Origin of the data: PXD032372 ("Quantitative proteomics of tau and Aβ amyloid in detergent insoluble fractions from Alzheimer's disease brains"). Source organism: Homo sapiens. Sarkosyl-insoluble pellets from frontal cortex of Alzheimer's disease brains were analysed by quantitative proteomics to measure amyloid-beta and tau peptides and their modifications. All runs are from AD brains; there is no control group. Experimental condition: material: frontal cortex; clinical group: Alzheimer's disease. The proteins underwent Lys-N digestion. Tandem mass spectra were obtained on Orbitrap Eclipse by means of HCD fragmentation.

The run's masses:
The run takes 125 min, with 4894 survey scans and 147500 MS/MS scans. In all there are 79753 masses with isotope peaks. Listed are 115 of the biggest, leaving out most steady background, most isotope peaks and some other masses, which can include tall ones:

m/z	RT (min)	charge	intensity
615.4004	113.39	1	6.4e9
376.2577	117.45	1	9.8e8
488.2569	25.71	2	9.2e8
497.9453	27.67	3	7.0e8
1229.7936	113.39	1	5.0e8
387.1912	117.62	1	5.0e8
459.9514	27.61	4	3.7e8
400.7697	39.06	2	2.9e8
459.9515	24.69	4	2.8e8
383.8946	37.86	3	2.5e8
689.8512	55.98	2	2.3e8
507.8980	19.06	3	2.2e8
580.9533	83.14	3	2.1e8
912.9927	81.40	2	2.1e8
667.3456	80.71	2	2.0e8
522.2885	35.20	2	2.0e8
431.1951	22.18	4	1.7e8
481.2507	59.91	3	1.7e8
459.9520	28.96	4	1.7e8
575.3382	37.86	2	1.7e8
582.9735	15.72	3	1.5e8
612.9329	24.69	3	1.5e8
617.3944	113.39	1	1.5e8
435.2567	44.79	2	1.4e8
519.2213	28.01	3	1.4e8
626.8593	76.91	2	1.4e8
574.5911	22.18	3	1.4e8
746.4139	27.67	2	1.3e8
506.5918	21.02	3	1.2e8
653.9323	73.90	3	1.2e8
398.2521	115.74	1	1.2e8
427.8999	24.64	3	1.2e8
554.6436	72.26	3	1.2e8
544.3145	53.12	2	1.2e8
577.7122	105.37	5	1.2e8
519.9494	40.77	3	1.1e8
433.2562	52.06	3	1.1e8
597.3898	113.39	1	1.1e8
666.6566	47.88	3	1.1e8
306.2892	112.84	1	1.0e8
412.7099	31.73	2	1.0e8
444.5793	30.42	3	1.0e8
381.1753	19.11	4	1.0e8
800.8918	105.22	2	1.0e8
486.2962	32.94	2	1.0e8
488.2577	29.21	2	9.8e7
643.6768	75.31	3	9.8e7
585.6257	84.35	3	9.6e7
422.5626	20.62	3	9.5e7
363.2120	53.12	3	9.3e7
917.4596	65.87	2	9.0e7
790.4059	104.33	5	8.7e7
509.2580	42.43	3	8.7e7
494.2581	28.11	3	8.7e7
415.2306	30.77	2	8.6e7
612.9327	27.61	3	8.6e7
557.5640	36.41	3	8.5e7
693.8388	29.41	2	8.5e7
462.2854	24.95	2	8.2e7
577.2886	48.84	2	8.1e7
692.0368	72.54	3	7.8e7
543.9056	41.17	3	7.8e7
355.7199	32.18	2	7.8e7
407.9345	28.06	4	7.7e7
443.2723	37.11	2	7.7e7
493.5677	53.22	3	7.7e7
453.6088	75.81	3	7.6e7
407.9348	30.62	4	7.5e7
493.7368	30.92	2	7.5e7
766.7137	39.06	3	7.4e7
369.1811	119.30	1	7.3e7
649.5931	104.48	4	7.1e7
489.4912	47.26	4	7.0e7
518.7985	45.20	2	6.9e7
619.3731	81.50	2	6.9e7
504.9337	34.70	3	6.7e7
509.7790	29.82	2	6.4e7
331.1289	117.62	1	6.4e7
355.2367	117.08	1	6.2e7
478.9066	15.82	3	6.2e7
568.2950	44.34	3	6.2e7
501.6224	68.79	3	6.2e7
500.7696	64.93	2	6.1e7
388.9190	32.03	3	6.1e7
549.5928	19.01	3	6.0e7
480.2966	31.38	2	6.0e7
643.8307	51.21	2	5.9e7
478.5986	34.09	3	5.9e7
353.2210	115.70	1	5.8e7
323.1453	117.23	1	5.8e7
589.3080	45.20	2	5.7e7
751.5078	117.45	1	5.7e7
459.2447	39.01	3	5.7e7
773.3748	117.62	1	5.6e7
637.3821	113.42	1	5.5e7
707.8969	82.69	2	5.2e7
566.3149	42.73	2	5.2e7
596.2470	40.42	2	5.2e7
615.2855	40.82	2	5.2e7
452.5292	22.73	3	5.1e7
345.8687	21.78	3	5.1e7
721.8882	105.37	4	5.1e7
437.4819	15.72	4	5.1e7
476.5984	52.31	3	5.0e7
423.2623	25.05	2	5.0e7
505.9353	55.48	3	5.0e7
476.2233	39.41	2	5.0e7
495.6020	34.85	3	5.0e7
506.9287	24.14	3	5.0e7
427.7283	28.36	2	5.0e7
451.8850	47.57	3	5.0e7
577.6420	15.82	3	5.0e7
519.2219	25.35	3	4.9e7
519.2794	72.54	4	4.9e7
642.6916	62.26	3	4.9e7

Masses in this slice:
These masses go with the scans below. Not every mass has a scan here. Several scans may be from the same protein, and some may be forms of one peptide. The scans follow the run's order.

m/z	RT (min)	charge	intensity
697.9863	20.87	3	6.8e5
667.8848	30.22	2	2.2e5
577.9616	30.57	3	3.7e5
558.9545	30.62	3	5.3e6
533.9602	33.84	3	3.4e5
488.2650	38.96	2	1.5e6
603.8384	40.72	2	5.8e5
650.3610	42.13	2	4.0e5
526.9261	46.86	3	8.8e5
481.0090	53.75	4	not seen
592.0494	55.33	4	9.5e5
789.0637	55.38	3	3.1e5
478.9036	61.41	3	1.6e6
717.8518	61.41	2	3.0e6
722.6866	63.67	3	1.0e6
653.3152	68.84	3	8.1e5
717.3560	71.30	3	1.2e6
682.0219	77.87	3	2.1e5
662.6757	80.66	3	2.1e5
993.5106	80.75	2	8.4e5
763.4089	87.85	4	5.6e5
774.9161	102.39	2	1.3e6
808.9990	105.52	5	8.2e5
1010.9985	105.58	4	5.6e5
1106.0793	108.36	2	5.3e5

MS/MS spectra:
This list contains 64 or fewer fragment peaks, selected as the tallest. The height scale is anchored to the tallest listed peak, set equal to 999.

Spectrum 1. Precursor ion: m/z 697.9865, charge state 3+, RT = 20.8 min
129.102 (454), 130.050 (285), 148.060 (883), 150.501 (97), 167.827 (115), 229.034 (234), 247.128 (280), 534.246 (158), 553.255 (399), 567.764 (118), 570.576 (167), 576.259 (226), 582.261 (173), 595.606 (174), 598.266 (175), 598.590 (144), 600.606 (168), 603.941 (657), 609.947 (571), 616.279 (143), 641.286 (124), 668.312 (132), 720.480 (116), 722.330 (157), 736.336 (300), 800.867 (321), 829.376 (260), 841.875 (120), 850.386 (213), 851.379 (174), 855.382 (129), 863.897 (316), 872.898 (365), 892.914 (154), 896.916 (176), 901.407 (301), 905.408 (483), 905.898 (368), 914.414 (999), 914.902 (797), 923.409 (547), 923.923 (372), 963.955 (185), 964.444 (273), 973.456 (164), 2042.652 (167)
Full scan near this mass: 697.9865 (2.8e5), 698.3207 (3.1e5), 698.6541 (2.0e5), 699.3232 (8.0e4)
Ions assigned: y(1) +E = 148.060, y(2) +V = 247.128, b(9)++ = 567.764, b(12)++ +VTH = 736.336, b(13)++ +E = 800.867, b(14)++ +G = 829.376, b(15)++ +S = 872.898, b(16)++ +T = 923.409, y(1)-H2O = 130.050, b(15)-H2O++ = 863.897, b(16)-H2O++ = 914.414, b(16)-NH3++ = 914.902, b(17)-H2O++ = 963.955, b(17)-NH3++ = 964.444
Top candidate: KSHRSYSC(cam)QVTHEGSTVE (highly likely)

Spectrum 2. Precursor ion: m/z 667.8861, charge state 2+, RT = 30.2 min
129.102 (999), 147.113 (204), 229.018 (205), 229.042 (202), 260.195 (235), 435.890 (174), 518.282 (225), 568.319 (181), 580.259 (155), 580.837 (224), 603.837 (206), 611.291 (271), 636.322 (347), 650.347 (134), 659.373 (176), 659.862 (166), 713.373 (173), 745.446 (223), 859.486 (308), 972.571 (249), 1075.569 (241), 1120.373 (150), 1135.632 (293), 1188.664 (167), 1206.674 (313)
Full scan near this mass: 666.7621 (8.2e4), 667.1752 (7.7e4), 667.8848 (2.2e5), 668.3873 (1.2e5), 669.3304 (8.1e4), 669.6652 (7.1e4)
Ions assigned: y(1) +K = 147.113, y(2) +L = 260.195, y(4) +EE = 518.282, y(6) +KV = 745.446, y(7) +N = 859.486, y(8) +I = 972.571, y(9) +Y = 1135.632, y(9)++ = 568.319, y(10) +A = 1206.674, y(10)++ = 603.837, b(9) = 1075.569, b(10) +L = 1188.664, y(1)-H2O = 129.102, parent-NH3++ = 659.373
Top candidate: KAYINKVEELK (almost certain)

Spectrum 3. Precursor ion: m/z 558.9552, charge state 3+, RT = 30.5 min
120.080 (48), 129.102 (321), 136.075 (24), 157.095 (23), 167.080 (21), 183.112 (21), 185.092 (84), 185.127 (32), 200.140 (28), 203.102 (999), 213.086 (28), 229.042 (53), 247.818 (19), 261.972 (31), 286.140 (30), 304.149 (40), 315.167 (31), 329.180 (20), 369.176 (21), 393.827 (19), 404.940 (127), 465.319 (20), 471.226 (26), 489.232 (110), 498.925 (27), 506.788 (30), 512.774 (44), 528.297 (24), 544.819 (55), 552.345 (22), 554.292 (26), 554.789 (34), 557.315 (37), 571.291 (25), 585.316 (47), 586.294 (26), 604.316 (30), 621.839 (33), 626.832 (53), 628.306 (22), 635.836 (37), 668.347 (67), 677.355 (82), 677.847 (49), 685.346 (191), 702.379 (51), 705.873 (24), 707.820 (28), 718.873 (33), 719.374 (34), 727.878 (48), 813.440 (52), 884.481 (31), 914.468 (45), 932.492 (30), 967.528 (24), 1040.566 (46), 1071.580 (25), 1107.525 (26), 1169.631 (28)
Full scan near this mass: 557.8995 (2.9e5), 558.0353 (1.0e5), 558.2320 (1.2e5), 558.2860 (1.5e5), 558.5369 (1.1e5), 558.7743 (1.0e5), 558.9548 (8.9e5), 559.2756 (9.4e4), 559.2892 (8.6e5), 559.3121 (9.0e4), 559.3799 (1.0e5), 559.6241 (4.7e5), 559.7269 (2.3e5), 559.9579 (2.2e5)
Ions assigned: y(2) +PS = 203.102, y(3) +T = 304.149, b(2) +KA = 200.140, b(3) +D = 315.167, b(5) +SS = 489.232, b(6) +P = 586.294, b(7) +V = 685.346, b(8) +K = 813.440, b(9) +A = 884.481, b(11) +GV = 1040.566, b(12) +E = 1169.631, b(12)++ = 585.316, b(13)++ +T = 635.836, y(2)-H2O = 185.092, y(3)-H2O = 286.140, y(11)-H2O = 1071.580, b(2)-NH3 = 183.112, b(5)-H2O = 471.226, b(13)-H2O++ = 626.832, b(14)-H2O++ = 677.355, b(14)-NH3++ = 677.847, b(15)-H2O++ = 727.878
Top candidate: KADSSPVKAGVETTTPS (almost certain)

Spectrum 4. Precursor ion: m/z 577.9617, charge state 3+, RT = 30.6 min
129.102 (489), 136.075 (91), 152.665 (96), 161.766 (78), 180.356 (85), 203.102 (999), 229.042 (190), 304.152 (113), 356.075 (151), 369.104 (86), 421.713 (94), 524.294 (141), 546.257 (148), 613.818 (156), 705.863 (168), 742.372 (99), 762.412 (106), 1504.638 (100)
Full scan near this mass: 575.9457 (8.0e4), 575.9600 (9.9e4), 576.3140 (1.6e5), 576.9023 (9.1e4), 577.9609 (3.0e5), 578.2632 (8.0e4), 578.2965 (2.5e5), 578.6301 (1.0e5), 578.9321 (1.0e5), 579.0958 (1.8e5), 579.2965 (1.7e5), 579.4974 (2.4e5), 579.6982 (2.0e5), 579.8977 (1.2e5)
Ions assigned: y(2) +PS = 203.102, y(3) +T = 304.152, b(5) = 546.257, b(7) +PV = 742.372, b(12)++ = 613.818, b(14)-H2O++ = 705.863
Top candidate: KAD(cam)SSPVKAGVETTTPS (less likely) or (cam)-KADSSPVKAGVETTTPS (less likely)
These differ only in where the modification sits.

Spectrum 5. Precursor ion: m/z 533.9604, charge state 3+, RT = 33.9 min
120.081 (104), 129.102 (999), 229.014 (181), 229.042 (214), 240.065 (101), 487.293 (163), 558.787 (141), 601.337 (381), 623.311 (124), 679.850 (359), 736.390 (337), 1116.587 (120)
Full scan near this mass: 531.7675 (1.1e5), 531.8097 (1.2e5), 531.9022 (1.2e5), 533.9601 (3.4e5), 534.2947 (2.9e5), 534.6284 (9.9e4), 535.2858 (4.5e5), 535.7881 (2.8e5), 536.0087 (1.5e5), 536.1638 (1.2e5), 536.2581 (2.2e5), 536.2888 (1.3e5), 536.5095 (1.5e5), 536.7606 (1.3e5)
Ions assigned: y(4) = 487.293, y(5) +N = 601.337, y(9)++ = 558.787, y(10)++ +E = 623.311, y(11)++ +L = 679.850, y(12)++ +L = 736.390
Top candidate: KLLEEEEKNARLQ (almost certain)

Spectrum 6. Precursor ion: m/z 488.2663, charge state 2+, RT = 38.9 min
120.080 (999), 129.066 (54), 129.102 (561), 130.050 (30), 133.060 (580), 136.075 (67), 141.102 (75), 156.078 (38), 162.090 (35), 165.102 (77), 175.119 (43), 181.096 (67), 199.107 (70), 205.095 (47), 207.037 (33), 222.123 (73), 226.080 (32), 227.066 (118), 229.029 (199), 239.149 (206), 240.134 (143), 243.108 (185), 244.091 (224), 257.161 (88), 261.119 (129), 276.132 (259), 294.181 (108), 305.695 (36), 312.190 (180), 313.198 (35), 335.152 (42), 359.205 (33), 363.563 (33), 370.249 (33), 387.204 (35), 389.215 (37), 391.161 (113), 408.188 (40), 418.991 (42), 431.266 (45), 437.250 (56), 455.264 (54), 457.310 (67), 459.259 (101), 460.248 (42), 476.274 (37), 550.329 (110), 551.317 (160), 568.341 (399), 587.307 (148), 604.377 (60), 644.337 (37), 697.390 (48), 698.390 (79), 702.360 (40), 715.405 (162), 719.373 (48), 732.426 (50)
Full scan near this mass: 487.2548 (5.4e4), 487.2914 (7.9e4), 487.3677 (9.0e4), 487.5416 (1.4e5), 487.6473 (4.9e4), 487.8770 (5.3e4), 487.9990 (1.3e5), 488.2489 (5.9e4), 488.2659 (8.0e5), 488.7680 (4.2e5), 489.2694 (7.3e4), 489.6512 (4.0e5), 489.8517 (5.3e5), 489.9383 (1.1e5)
Ions assigned: y(1) +N = 133.060, y(2) +Q = 261.119, y(3) +F = 408.188, y(6) +PTI = 719.373, b(2) +KQ = 257.161, b(4) +PT = 455.264, b(5) +I = 568.341, b(6) +F = 715.405, y(2)-H2O = 243.108, y(2)-NH3 = 244.091, y(3)-NH3 = 391.161, b(2)-H2O = 239.149, b(2)-NH3 = 240.134, b(4)-H2O = 437.250, b(5)-H2O = 550.329, b(5)-NH3 = 551.317, b(6)-NH3 = 698.390, internal PT-H2O = 181.096, internal PT = 199.107, internal FQ = 276.132, internal PTI-H2O = 294.181, internal PTI = 312.190, internal IFQ = 389.215, internal PTIF = 459.259, immonium F = 120.080
Top candidate: KQPTIFQN (almost certain)

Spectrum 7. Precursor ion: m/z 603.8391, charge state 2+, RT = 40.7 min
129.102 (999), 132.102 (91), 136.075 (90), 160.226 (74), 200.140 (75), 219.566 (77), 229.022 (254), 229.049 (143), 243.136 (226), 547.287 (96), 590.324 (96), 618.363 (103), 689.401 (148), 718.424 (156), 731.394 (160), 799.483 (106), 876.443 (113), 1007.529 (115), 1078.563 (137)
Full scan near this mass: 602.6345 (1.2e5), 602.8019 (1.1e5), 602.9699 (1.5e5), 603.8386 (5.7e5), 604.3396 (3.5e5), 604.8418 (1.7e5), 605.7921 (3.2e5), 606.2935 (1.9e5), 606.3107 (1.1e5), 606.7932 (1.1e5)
Against scan 2, this peptide measures about 128.09 Da lighter. Moved by the same mass: that scan's y(2) to 132.102 (y(1) here), y(7) to 731.394 (y(6) here), y(9) to 1007.529 (y(8) here), y(10) to 1078.563 (y(9) here).
Ions assigned: y(1) +L = 132.102, y(6) = 731.394, y(8) +YI = 1007.529, y(9) +A = 1078.563, b(2) +KA = 200.140, b(5) +YIN = 590.324, b(6) +K = 718.424, y(2)-H2O = 243.136, b(7)-H2O = 799.483, immonium Y = 136.075
Top candidate: KAYINKVEEL (almost certain)

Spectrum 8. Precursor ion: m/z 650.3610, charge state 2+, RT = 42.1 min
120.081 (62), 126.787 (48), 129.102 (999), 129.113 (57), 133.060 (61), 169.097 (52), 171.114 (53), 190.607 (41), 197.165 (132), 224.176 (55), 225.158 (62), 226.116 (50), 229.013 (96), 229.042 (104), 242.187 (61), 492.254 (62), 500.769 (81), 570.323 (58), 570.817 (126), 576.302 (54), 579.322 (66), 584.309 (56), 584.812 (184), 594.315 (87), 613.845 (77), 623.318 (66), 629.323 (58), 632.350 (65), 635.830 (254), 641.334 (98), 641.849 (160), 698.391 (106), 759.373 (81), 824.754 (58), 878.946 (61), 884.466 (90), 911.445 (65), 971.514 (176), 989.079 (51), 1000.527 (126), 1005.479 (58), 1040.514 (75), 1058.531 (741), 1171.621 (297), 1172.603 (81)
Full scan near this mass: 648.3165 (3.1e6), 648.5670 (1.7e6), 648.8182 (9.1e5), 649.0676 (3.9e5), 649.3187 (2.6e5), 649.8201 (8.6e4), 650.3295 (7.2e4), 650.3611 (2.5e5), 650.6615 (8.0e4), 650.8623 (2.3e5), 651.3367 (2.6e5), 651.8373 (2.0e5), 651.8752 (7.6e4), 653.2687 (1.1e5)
Ions assigned: y(6) = 698.391, y(7) +W = 884.466, y(8) +S = 971.514, y(9) +S = 1058.531, y(10) +L = 1171.621, b(2) +KL = 242.187, b(8) = 1000.527, b(8)++ = 500.769, b(10)++ +PA = 584.812, y(9)-H2O = 1040.514, b(2)-H2O = 224.176, b(2)-NH3 = 225.158, b(5)-H2O = 584.309, b(8)-NH3++ = 492.254, b(10)-NH3++ = 576.302, parent-NH3++ = 641.849, internal PA = 169.097, immonium R = 129.113
Top candidate: KLSSWQRNPAL (almost certain)

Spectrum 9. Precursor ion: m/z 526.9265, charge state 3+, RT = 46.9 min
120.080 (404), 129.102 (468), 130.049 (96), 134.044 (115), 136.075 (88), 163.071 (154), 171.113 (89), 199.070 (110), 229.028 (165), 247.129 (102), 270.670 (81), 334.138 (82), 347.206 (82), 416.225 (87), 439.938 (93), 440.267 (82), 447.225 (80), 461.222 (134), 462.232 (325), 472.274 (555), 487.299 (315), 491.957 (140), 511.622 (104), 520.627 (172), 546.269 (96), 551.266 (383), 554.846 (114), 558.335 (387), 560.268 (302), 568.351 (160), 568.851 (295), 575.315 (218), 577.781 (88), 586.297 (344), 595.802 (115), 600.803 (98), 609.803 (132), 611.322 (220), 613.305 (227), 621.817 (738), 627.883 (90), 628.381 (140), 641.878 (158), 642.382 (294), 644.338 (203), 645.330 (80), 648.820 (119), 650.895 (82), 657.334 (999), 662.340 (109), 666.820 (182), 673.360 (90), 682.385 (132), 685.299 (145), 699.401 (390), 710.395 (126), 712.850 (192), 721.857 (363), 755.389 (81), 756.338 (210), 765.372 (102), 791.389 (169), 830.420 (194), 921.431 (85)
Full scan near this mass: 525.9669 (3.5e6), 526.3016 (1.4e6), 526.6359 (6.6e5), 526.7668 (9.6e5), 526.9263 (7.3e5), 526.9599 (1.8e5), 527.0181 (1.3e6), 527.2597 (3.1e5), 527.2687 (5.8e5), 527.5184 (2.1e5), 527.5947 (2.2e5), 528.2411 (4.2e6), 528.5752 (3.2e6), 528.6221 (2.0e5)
Ions assigned: y(1) +D = 134.044, y(2) +L = 247.129, b(7) = 921.431, b(7)++ = 461.222, b(9)++ +PT = 560.268, b(10)++ +V = 609.803, b(11)++ +N = 666.820, b(9)-H2O++ = 551.266, b(10)-H2O++ = 600.803, immonium F = 120.080
Top candidate: KRNQSFC(cam)PTVNLD (highly likely)
Looks chimeric with: KFADLSEAANRNNDALRQA [z=4] - b(3) = 347.206, b(4) = 462.232, y(4) = 487.299, y(5) = 558.335, b(5) = 575.315, y(6) = 673.360, b(7) = 791.389

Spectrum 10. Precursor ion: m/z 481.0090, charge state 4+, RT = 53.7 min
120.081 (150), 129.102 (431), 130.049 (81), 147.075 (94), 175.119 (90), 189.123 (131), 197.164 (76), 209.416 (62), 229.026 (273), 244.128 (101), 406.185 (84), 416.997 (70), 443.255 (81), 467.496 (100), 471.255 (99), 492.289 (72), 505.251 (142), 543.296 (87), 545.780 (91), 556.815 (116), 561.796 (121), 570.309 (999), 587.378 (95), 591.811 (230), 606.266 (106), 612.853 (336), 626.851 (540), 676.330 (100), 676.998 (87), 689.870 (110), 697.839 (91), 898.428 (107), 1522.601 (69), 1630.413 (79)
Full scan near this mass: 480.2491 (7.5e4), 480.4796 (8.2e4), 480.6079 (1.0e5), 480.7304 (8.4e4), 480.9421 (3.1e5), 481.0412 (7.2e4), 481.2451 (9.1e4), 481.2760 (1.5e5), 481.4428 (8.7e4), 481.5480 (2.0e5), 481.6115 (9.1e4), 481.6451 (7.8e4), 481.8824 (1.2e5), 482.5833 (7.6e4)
Ions assigned: y(1) +R = 175.119, y(3) +AC(cam) = 406.185, y(5) +AE = 606.266, y(10)++ = 591.811, y(12)++ +PV = 689.870, b(4) = 543.296
Top candidate: KIWDPVHRVALAEAC(cam)R (highly likely)

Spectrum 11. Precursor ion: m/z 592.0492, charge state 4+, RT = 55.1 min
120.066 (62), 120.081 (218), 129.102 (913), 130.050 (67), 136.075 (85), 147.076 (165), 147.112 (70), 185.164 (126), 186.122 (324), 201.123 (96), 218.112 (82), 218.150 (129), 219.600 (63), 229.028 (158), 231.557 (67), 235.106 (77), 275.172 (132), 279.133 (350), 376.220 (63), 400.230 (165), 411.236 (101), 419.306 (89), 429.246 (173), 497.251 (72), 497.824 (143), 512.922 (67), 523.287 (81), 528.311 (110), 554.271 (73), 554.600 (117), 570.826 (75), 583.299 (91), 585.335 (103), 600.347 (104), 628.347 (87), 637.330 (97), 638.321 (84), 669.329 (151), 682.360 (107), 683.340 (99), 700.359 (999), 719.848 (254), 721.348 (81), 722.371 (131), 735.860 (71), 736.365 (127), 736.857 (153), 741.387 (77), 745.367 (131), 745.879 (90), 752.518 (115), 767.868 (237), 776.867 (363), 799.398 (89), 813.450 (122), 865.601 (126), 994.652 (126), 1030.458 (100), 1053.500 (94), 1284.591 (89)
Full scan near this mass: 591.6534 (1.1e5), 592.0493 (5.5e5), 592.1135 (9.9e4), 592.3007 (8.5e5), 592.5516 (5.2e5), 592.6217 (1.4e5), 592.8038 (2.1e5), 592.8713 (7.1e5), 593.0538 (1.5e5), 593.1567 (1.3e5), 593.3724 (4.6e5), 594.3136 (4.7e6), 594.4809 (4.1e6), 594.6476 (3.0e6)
Ions assigned: y(2) +KA = 218.150, y(3) +G = 275.172, y(4) +T = 376.220, y(5) +F = 523.287, y(6) +D = 638.321, y(12)++ = 669.329, y(13)++ +T = 719.848, y(14)++ +N = 776.867, b(4) = 429.246, b(5) +V = 528.311, b(6) +G = 585.335, b(7) +D = 700.359, b(8) +I = 813.450, y(2)-NH3 = 201.123, y(12)-CH4SO++ = 637.330, y(14)-H2O++ = 767.868, b(2)-H2O++ = 120.081, b(4)-H2O = 411.236, b(7)-H2O = 682.360, b(7)-NH3 = 683.340, b(15)-NH3++ = 799.398, internal GK = 186.122
Top candidate: KQATVGDINTERPGM(ox)LDFTGKA (almost certain)

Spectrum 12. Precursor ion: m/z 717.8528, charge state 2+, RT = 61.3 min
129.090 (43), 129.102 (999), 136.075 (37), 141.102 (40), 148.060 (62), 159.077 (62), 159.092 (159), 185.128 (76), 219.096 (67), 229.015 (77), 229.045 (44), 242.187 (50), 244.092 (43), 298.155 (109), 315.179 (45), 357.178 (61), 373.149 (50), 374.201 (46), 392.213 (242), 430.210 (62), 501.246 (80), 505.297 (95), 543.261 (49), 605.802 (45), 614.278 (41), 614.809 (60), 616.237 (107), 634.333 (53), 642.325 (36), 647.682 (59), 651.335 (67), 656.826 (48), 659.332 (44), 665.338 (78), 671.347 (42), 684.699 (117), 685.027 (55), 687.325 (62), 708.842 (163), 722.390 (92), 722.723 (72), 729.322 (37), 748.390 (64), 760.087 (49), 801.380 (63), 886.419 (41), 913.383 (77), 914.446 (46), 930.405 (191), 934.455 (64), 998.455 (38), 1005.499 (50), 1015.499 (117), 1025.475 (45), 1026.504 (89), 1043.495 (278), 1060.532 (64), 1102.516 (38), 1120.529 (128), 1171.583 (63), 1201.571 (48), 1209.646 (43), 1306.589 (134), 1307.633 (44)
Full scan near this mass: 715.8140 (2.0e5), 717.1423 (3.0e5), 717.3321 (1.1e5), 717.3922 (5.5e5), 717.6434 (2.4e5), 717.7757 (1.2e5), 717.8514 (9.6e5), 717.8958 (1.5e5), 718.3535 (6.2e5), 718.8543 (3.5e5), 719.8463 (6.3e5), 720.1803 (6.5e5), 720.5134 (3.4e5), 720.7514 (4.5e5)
Ions assigned: y(4) = 392.213, y(5) +L = 505.297, y(6) +E = 634.333, y(7) +N = 748.390, y(8) +W = 934.455, y(9) +A = 1005.499, y(10) +D = 1120.529, y(11) +W = 1306.589, b(2) +KW = 315.179, b(3) +D = 430.210, b(4) +A = 501.246, b(5) +W = 687.325, b(6) +N = 801.380, b(7) +E = 930.405, b(8) +L = 1043.495, b(9) +K = 1171.583, b(10)++ +G = 614.809, b(11)++ +T = 665.338, y(4)-H2O = 374.201, y(10)-H2O = 1102.516, b(2)-NH3 = 298.155, b(7)-NH3 = 913.383, b(8)-H2O = 1025.475, b(10)-H2O++ = 605.802, b(11)-NH3++ = 656.826, a(5) = 659.332, a(8) = 1015.499, parent-H2O++ = 708.842, internal GT = 159.077, internal LK = 242.187, internal NE = 244.092, internal NEL = 357.178, internal WDA = 373.149, immonium W = 159.092
Top candidate: KWDAWNELKGTS (almost certain)

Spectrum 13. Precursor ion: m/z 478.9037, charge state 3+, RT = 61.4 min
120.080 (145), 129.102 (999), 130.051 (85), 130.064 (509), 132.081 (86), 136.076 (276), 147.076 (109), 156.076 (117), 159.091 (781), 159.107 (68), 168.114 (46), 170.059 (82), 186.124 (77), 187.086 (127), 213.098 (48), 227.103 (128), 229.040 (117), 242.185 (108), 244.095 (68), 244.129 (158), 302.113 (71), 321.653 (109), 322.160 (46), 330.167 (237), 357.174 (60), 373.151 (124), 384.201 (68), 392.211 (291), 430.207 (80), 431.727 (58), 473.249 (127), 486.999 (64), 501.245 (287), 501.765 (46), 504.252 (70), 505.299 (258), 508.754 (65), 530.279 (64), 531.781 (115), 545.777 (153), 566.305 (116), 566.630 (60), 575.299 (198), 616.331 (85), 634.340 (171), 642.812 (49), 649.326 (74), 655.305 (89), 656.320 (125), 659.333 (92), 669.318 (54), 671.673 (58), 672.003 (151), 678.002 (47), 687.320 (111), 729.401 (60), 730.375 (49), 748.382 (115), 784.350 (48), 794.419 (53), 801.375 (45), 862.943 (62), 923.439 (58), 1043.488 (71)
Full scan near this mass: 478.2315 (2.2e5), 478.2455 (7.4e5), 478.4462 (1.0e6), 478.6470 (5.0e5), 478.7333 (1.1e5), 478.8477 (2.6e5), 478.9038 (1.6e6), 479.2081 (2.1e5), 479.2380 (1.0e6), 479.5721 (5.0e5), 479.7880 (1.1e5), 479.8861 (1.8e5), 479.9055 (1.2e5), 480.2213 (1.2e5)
The same neutral mass as scan 12, at another charge and at about the same time. Recurring here: that scan's b(4), b(5), b(6), b(8), y(4), y(5), y(6) and y(7).
Ions assigned: y(4) = 392.211, y(5) +L = 505.299, y(6) +E = 634.340, y(7) +N = 748.382, b(3) +KWD = 430.207, b(4) +A = 501.245, b(5) +W = 687.320, b(6) +N = 801.375, b(8) +EL = 1043.488, y(6)-H2O = 616.331, y(7)-H2O = 730.375, b(5)-H2O = 669.318, b(6)-NH3 = 784.350, b(11)-H2O++ = 656.320, a(4) = 473.249, a(5) = 659.333, internal NEL = 357.174, internal WDA = 373.151, immonium W = 159.091
Top candidate: KWDAWNELKGTS (almost certain)

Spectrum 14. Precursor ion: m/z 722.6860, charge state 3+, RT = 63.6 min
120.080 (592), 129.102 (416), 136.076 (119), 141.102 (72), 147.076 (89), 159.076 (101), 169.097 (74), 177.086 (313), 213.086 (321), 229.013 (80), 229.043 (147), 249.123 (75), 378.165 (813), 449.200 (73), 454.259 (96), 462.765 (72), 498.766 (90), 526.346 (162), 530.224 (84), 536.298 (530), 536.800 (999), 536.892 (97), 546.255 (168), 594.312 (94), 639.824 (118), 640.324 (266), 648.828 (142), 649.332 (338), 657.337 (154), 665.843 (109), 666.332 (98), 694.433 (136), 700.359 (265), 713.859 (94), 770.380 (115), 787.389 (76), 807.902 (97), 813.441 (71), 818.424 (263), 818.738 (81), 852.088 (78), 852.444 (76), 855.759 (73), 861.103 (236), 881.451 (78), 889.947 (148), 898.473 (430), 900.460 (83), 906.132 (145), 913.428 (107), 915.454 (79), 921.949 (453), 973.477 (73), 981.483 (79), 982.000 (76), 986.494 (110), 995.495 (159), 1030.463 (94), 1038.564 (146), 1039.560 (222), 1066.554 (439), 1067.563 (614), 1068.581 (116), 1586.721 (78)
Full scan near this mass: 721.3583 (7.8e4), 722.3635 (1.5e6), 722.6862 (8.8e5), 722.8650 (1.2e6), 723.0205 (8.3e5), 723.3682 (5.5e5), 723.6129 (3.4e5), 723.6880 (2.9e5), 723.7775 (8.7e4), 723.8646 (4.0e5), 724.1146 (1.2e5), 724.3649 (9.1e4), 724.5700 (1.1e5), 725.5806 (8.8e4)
Against scan 11, this peptide measures about 199.13 Da lighter. Recurring here: scan 11's b(7) and b(8). Shifted by that mass: that scan's y(4) to 177.086 (y(2) here).
Ions assigned: y(2) +TG = 177.086, b(7) = 700.359, b(8) +I = 813.441, b(12)++ = 657.337, b(15)++ +PGM(ox) = 807.902, b(17)++ +LD = 921.949, y(2)-H2O = 159.076, b(2)-H2O++ = 120.080, b(12)-NH3++ = 648.828, b(17)-NH3++ = 913.428, internal PGM(ox)LD = 530.224
Top candidate: KQATVGDINTERPGM(ox)LDFTG (highly likely)

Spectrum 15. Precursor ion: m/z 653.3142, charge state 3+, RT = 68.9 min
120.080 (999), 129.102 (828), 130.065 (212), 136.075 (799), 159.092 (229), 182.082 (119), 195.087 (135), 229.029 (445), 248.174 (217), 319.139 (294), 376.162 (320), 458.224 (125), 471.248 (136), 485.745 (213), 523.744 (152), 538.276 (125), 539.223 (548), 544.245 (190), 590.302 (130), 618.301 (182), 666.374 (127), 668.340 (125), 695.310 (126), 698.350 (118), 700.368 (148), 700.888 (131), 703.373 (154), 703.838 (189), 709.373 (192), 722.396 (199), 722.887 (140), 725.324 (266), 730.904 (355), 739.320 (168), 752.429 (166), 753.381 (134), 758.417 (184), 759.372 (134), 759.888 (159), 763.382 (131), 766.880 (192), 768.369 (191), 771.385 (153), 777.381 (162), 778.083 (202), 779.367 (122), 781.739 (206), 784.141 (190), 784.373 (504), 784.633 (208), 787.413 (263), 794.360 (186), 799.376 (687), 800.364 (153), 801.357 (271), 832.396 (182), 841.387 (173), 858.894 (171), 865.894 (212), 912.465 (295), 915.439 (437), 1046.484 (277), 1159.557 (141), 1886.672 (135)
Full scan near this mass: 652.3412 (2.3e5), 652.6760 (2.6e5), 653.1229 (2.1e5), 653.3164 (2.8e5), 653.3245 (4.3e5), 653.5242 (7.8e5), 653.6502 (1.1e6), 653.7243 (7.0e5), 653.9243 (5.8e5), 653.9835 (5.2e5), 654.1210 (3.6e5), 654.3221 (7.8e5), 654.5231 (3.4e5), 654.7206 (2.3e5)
Ions assigned: y(1) +Y = 182.082, y(2) +H = 319.139, y(3) +G = 376.162, y(4) +Y = 539.223, y(6) +FI = 799.376, y(7) +L = 912.465, b(8) = 915.439, b(8)++ = 458.224, b(9) +M = 1046.484, b(9)++ = 523.744, b(10) +L = 1159.557, immonium F = 120.080, immonium Y = 136.075
Top candidate: KTKPSDEEMLFIYGHY (highly likely)

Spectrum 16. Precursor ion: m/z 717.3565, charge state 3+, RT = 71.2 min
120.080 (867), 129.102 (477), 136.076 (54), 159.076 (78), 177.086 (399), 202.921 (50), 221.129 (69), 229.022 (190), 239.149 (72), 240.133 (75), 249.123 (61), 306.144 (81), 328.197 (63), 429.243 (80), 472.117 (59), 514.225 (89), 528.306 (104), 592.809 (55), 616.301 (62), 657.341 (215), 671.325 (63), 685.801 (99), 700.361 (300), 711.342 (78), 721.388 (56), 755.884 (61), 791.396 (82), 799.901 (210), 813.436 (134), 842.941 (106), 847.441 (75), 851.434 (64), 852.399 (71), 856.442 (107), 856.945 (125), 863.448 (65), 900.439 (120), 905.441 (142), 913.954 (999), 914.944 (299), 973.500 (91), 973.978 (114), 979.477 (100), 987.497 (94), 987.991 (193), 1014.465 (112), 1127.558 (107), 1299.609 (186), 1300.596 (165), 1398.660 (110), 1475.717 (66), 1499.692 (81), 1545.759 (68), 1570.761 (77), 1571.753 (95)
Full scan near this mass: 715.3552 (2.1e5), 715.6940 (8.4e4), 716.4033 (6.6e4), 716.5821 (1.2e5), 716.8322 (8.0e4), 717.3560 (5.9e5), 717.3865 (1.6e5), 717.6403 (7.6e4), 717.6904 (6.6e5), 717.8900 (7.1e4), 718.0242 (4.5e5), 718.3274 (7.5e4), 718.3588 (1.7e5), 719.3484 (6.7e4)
Compared with scan 14, the neutral mass is about 15.99 Da lighter. The peaks in common include that scan's b(7), b(8), b(12)++ and y(2). Moved by the same mass, divided by the ion's charge: that scan's b(15)++ to 799.901, b(17)++ to 913.954.
Ions assigned: y(2) +TG = 177.086, b(3) +KQA = 328.197, b(4) +T = 429.243, b(5) +V = 528.306, b(7) +GD = 700.361, b(8) +I = 813.436, b(12)++ = 657.341, b(15)++ +PGM = 799.901, b(16)++ +L = 856.442, b(17)++ +D = 913.954, b(18)++ +F = 987.497, y(2)-H2O = 159.076, y(3)-H2O = 306.144, y(16)-H2O++ = 852.399, b(2)-H2O = 239.149, b(2)-NH3 = 240.133, b(2)-H2O++ = 120.080, b(15)-NH3++ = 791.396, b(16)-H2O++ = 847.441, b(17)-NH3++ = 905.441, parent-H2O+++ = 711.342, internal FT-CO = 221.129, internal FT = 249.123, b(16)++ 13C = 856.945, b(18)++ 13C = 987.991
Top candidate: KQATVGDINTERPGMLDFTG (almost certain)

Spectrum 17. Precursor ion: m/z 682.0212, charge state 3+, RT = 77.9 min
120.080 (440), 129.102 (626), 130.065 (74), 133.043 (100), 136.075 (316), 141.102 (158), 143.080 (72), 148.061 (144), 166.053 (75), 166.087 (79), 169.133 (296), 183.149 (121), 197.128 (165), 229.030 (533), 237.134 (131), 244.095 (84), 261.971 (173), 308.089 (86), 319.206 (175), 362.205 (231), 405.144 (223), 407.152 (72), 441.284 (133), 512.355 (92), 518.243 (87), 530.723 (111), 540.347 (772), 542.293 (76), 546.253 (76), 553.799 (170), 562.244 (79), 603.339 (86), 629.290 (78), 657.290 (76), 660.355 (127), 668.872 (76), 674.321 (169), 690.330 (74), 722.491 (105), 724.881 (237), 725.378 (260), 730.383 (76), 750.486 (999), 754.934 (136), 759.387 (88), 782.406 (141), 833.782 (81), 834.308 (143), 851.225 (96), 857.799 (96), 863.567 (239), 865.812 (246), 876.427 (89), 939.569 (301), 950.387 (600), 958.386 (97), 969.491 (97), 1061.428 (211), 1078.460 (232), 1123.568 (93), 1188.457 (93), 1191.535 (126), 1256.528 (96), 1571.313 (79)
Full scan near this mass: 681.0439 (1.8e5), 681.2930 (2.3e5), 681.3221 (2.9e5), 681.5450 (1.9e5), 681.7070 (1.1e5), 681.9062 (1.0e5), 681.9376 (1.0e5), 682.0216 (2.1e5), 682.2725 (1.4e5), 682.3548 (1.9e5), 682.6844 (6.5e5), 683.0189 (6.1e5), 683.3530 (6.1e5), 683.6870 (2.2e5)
Ions assigned: y(1) +F = 166.087, y(3) +PV = 362.205, b(10)++ = 553.799, b(11)++ +V = 603.339, b(12)++ +N = 660.355, b(13)++ +E = 724.881, immonium F = 120.080, immonium Y = 136.075, b(13)++ 13C = 725.378
Top candidate: KATVHIQVNDVNEYAPVF (highly likely)

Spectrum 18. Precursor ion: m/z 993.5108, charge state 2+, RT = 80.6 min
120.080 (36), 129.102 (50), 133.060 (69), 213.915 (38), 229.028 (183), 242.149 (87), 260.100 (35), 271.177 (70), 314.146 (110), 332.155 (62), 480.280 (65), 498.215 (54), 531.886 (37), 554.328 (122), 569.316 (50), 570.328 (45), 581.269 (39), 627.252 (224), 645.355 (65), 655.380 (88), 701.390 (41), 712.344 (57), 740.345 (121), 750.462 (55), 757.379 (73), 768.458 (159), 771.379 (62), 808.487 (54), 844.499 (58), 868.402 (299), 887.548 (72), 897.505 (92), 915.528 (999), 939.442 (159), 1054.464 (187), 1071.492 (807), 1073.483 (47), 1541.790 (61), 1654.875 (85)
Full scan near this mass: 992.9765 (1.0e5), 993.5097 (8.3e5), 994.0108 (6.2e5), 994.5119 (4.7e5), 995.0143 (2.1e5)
Ions assigned: y(1) +N = 133.060, y(3) +QA = 332.155, y(10) = 1071.492, b(3) +KAA = 271.177, b(6) +PSV = 554.328, b(7) +T = 655.380, b(8) +L = 768.458, b(9) +F = 915.528, b(15) = 1541.790, b(16) +L = 1654.875, y(3)-H2O = 314.146, y(10)-NH3 = 1054.464, b(9)-H2O = 897.505, internal LQ = 242.149, internal PPSSE = 498.215, internal PSVTLF = 645.355, immonium F = 120.080
Top candidate: KAAPSVTLFPPSSEELQAN (highly likely)

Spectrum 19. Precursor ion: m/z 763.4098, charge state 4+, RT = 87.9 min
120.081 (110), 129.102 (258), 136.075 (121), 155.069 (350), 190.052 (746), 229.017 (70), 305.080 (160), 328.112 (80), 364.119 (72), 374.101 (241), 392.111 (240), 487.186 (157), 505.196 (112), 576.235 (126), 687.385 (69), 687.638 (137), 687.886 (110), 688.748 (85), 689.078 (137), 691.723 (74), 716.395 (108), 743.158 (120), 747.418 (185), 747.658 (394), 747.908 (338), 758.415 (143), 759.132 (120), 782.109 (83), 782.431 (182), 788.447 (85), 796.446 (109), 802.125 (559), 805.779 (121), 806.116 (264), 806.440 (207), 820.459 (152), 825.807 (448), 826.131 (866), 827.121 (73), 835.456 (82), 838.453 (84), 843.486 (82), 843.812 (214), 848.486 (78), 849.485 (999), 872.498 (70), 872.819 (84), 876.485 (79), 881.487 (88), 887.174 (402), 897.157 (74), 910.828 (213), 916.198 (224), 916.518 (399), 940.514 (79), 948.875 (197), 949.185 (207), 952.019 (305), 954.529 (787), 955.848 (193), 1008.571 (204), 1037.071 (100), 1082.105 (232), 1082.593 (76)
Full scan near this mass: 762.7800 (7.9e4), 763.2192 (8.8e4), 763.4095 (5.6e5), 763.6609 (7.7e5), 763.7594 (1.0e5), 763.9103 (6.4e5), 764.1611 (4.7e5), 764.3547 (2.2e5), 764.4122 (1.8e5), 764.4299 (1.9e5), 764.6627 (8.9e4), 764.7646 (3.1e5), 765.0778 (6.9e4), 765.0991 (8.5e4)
Ions assigned: y(7) = 872.498, y(14)++ = 848.486, y(17)+++ +RLV = 688.748, y(20)+++ +PQD = 802.125, y(21)+++ +A = 825.807, y(22)+++ +A = 849.485, y(23)+++ +L = 887.174, y(24)+++ +S = 916.198, y(25)+++ +D = 954.529, b(1) +(ac)-M(ox) = 190.052, b(2) +D = 305.080, b(3) +S = 392.111, b(4) +L = 505.196, b(5) +A = 576.235, b(3)-CH4SO = 328.112, b(3)-H2O = 374.101, b(4)-H2O = 487.186, a(3) = 364.119, y(17)+++ 13C = 689.078
Top candidate: (ac)-M(ox)DSLAAPQDRLVEQLLSPRTQAQRRL (highly likely)

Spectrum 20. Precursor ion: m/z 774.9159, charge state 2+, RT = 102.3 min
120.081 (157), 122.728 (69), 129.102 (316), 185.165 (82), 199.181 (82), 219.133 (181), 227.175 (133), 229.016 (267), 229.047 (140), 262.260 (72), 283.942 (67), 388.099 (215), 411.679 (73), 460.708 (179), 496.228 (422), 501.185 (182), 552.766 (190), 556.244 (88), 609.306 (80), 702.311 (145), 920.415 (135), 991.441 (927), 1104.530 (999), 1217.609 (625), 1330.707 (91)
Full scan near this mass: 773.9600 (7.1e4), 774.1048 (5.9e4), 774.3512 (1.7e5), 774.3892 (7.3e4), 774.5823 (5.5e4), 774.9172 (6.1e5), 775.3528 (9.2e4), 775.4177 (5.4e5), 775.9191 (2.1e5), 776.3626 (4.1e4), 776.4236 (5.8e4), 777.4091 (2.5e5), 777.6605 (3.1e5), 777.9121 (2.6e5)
Ions assigned: y(2) +VT = 219.133, b(6) = 702.311, b(8) +FA = 920.415, b(8)++ = 460.708, b(9) +A = 991.441, b(9)++ = 496.228, b(10) +L = 1104.530, b(10)++ = 552.766, b(11) +L = 1217.609, b(11)++ = 609.306, b(12) +L = 1330.707, b(5)-H2O = 556.244, internal LL-CO = 199.181, internal LL = 227.175, immonium F = 120.081
Top candidate: KNDSEQFAALLLVT (highly likely)

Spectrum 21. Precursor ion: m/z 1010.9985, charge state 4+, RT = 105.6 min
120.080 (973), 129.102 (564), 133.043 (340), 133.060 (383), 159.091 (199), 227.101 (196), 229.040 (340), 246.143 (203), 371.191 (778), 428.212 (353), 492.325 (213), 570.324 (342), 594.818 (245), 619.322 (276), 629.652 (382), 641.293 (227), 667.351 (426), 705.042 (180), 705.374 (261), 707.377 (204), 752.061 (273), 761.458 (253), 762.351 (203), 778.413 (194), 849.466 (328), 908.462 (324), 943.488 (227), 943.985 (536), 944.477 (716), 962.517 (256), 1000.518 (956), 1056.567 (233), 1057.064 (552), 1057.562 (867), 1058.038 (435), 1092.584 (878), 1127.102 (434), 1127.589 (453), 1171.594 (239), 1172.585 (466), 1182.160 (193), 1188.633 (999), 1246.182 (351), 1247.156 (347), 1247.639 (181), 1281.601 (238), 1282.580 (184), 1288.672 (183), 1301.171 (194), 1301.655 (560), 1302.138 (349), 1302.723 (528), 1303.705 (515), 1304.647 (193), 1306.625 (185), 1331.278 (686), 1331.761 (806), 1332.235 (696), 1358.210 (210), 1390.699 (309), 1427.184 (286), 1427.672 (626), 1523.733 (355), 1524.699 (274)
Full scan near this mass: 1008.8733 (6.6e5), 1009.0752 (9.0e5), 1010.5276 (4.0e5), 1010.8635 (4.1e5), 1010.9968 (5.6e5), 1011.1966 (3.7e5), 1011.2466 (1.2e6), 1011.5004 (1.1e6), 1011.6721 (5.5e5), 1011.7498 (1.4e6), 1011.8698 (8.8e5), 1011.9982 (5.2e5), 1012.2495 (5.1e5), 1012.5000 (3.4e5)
Ions assigned: y(1) +N = 133.060, y(2) +L = 246.143, y(5) +PQV = 570.324, y(6) +H = 707.377, y(7) +A = 778.413, y(8) +A = 849.466, y(11) +PEL = 1188.633, y(11)++ = 594.818, y(13) +SD = 1390.699, b(17)++ = 908.462, b(18)++ +A = 943.985, b(18)+++ = 629.652, b(19)++ +L = 1000.518, b(19)+++ = 667.351, b(20)++ +L = 1057.064, b(20)+++ = 705.042, b(21)++ +A = 1092.584, b(22)++ +C(cam) = 1172.585, b(26)++ = 1427.184, y(11)-NH3 = 1171.594, internal PELAAH = 619.322, immonium F = 120.080, immonium C(cam) = 133.043, b(20)+++ 13C = 705.374, b(20)++ 13C = 1057.562
Top candidate: KEAPDGC(cam)PDHVLRALGVALLAC(cam)FC(cam)SDPELAAHPQVLN (highly likely)

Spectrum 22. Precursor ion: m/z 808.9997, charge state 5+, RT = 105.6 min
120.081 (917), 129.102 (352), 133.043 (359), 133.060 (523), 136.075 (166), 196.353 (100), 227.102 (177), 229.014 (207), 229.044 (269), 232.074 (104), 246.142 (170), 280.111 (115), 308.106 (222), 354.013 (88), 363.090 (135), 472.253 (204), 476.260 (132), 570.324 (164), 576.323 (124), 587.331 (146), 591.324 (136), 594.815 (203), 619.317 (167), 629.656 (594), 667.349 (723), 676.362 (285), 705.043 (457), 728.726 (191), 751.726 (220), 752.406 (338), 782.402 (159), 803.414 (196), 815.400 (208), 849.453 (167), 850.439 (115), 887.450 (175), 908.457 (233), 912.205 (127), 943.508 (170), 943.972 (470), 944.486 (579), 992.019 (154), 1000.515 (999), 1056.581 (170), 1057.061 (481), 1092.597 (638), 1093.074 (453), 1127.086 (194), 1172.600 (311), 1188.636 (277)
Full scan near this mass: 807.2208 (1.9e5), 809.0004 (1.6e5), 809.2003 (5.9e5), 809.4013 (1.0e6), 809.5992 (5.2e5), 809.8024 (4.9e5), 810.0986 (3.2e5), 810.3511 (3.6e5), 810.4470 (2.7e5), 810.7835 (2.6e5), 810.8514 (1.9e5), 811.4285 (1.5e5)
The same neutral mass as scan 21, at another charge and at about the same time. Shared peaks include scan 21's b(21)++, b(22)++, y(1), y(2), y(5), y(8), y(11) and y(11)++.
Ions assigned: y(1) +N = 133.060, y(2) +L = 246.142, y(5) +PQV = 570.324, y(8) +AAH = 849.453, y(11) +PEL = 1188.636, y(11)++ = 594.815, b(17)++ = 908.457, b(18)++ +A = 943.972, b(18)+++ = 629.656, b(19)++ +L = 1000.515, b(19)+++ = 667.349, b(20)++ +L = 1057.061, b(20)+++ = 705.043, b(21)++ +A = 1092.597, b(21)+++ = 728.726, b(22)++ +C(cam) = 1172.600, b(19)-NH3++ = 992.019, internal PE = 227.102, internal AC(cam) = 232.074, internal C(cam)F-CO = 280.111, internal C(cam)F = 308.106, internal PELAAH = 619.317, immonium F = 120.081, immonium C(cam) = 133.043
Top candidate: KEAPDGC(cam)PDHVLRALGVALLAC(cam)FC(cam)SDPELAAHPQVLN (highly likely)

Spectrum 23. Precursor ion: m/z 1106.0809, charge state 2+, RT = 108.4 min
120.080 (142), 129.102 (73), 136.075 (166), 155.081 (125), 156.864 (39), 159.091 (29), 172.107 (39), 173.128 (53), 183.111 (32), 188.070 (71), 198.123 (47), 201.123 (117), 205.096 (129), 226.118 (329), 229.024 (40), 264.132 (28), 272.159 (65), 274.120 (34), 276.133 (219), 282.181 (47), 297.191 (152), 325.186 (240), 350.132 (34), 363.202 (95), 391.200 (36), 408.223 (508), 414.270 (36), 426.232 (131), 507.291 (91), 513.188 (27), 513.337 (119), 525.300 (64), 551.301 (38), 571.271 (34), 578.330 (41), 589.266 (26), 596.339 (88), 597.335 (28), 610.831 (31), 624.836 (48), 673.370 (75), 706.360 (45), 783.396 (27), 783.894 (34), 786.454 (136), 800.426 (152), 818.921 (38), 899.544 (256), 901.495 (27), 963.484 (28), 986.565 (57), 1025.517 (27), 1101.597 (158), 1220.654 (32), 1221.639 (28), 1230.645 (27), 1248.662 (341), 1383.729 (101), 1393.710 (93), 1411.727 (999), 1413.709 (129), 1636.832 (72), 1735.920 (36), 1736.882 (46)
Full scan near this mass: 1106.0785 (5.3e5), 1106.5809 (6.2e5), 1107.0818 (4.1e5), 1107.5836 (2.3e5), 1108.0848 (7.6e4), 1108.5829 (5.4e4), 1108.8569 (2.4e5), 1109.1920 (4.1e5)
Ions assigned: y(1) +W = 205.096, y(2) +A = 276.133, y(8) = 800.426, y(9) +Y = 963.484, b(4) = 414.270, b(5) +V = 513.337, b(6) +C(cam) = 673.370, b(7) +L = 786.454, b(8) +I = 899.544, b(9) +S = 986.565, b(10) +D = 1101.597, b(10)++ = 551.301, b(11) +F = 1248.662, b(11)++ = 624.836, b(12) +Y = 1411.727, b(12)++ = 706.360, b(14)++ +PG = 783.396, b(15) +A = 1636.832, b(15)++ = 818.921, b(16) +V = 1735.920, b(2)-NH3 = 183.111, b(11)-H2O = 1230.645, b(12)-H2O = 1393.710, a(12) = 1383.729, internal PG = 155.081, internal IS-CO = 173.128, internal IS = 201.123, internal PGA = 226.118, internal AVT = 272.159, internal C(cam)L = 274.120, internal PGAV = 325.186, internal SDF = 350.132, internal PGAVT = 426.232, internal PGAVTV = 525.300, immonium F = 120.080, immonium Y = 136.075, immonium W = 159.091, b(14)++ 13C = 783.894
Top candidate: KATLVC(cam)LISDFYPGAVTVAW (almost certain)

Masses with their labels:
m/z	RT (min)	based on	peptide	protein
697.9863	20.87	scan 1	KSHRSYSC(cam)QVTHEGSTVE	IGLC2 (or a close relative)
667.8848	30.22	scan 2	KAYINKVEELK	DBI
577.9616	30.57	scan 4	KAD(cam)SSPVKAGVETTTPS (only a guess)	IGLC2 (or a close relative), if the peptide is right
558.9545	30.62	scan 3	KADSSPVKAGVETTTPS	IGLC2 (or a close relative)
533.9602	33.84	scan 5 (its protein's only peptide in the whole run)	KLLEEEEKNARLQ	SPECC1 (rests on one peptide)
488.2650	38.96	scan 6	KQPTIFQN	RPS11
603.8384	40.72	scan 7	KAYINKVEEL	DBI
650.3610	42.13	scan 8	KLSSWQRNPAL	NCDN
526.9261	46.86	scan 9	KRNQSFC(cam)PTVNLD	RPL27A
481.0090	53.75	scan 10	KIWDPVHRVALAEAC(cam)R	TPP2
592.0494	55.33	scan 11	KQATVGDINTERPGM(ox)LDFTGKA	DBI
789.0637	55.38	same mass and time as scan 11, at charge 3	KQATVGDINTERPGM(ox)LDFTGKA	DBI
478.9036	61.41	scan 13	KWDAWNELKGTS	DBI
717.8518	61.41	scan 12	KWDAWNELKGTS	DBI
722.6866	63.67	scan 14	KQATVGDINTERPGM(ox)LDFTG	DBI
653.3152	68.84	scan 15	KTKPSDEEMLFIYGHY	DBI
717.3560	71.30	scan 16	KQATVGDINTERPGMLDFTG	DBI
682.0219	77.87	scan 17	KATVHIQVNDVNEYAPVF	CLSTN1
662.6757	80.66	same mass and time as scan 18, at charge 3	KAAPSVTLFPPSSEELQAN	IGLC2 (or a close relative)
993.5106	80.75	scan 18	KAAPSVTLFPPSSEELQAN	IGLC2 (or a close relative)
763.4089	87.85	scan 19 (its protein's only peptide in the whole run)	(ac)-M(ox)DSLAAPQDRLVEQLLSPRTQAQRRL	SEPTIN5 (rests on one peptide)
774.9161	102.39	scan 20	KNDSEQFAALLLVT	NCDN
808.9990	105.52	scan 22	KEAPDGC(cam)PDHVLRALGVALLAC(cam)FC(cam)SDPELAAHPQVLN	NCDN
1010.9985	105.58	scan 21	KEAPDGC(cam)PDHVLRALGVALLAC(cam)FC(cam)SDPELAAHPQVLN	NCDN
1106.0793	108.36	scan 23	KATLVC(cam)LISDFYPGAVTVAW	IGLC2 (or a close relative)

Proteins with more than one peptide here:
- Scans 1, 3, 18 and 23: 4 peptides of Immunoglobulin lambda constant 2 (IGLC2, P0DOY2). These scans cover residues 4-59 and 80-97 of its 106 residues. Each could also come from a close relative. Scan 4 may belong here too.
- Scans 2, 7, 11, 12, 13, 14, 15 and 16: 6 peptides of Acyl-CoA-binding protein (DBI, P07108). These scans cover residues 17-66 and 72-82 of its 87 residues.
- Scans 8, 20, 21 and 22: 3 peptides of Neurochondrin (NCDN, Q9UBB6). These scans cover residues 47-60, 92-128 and 272-282 of its 729 residues.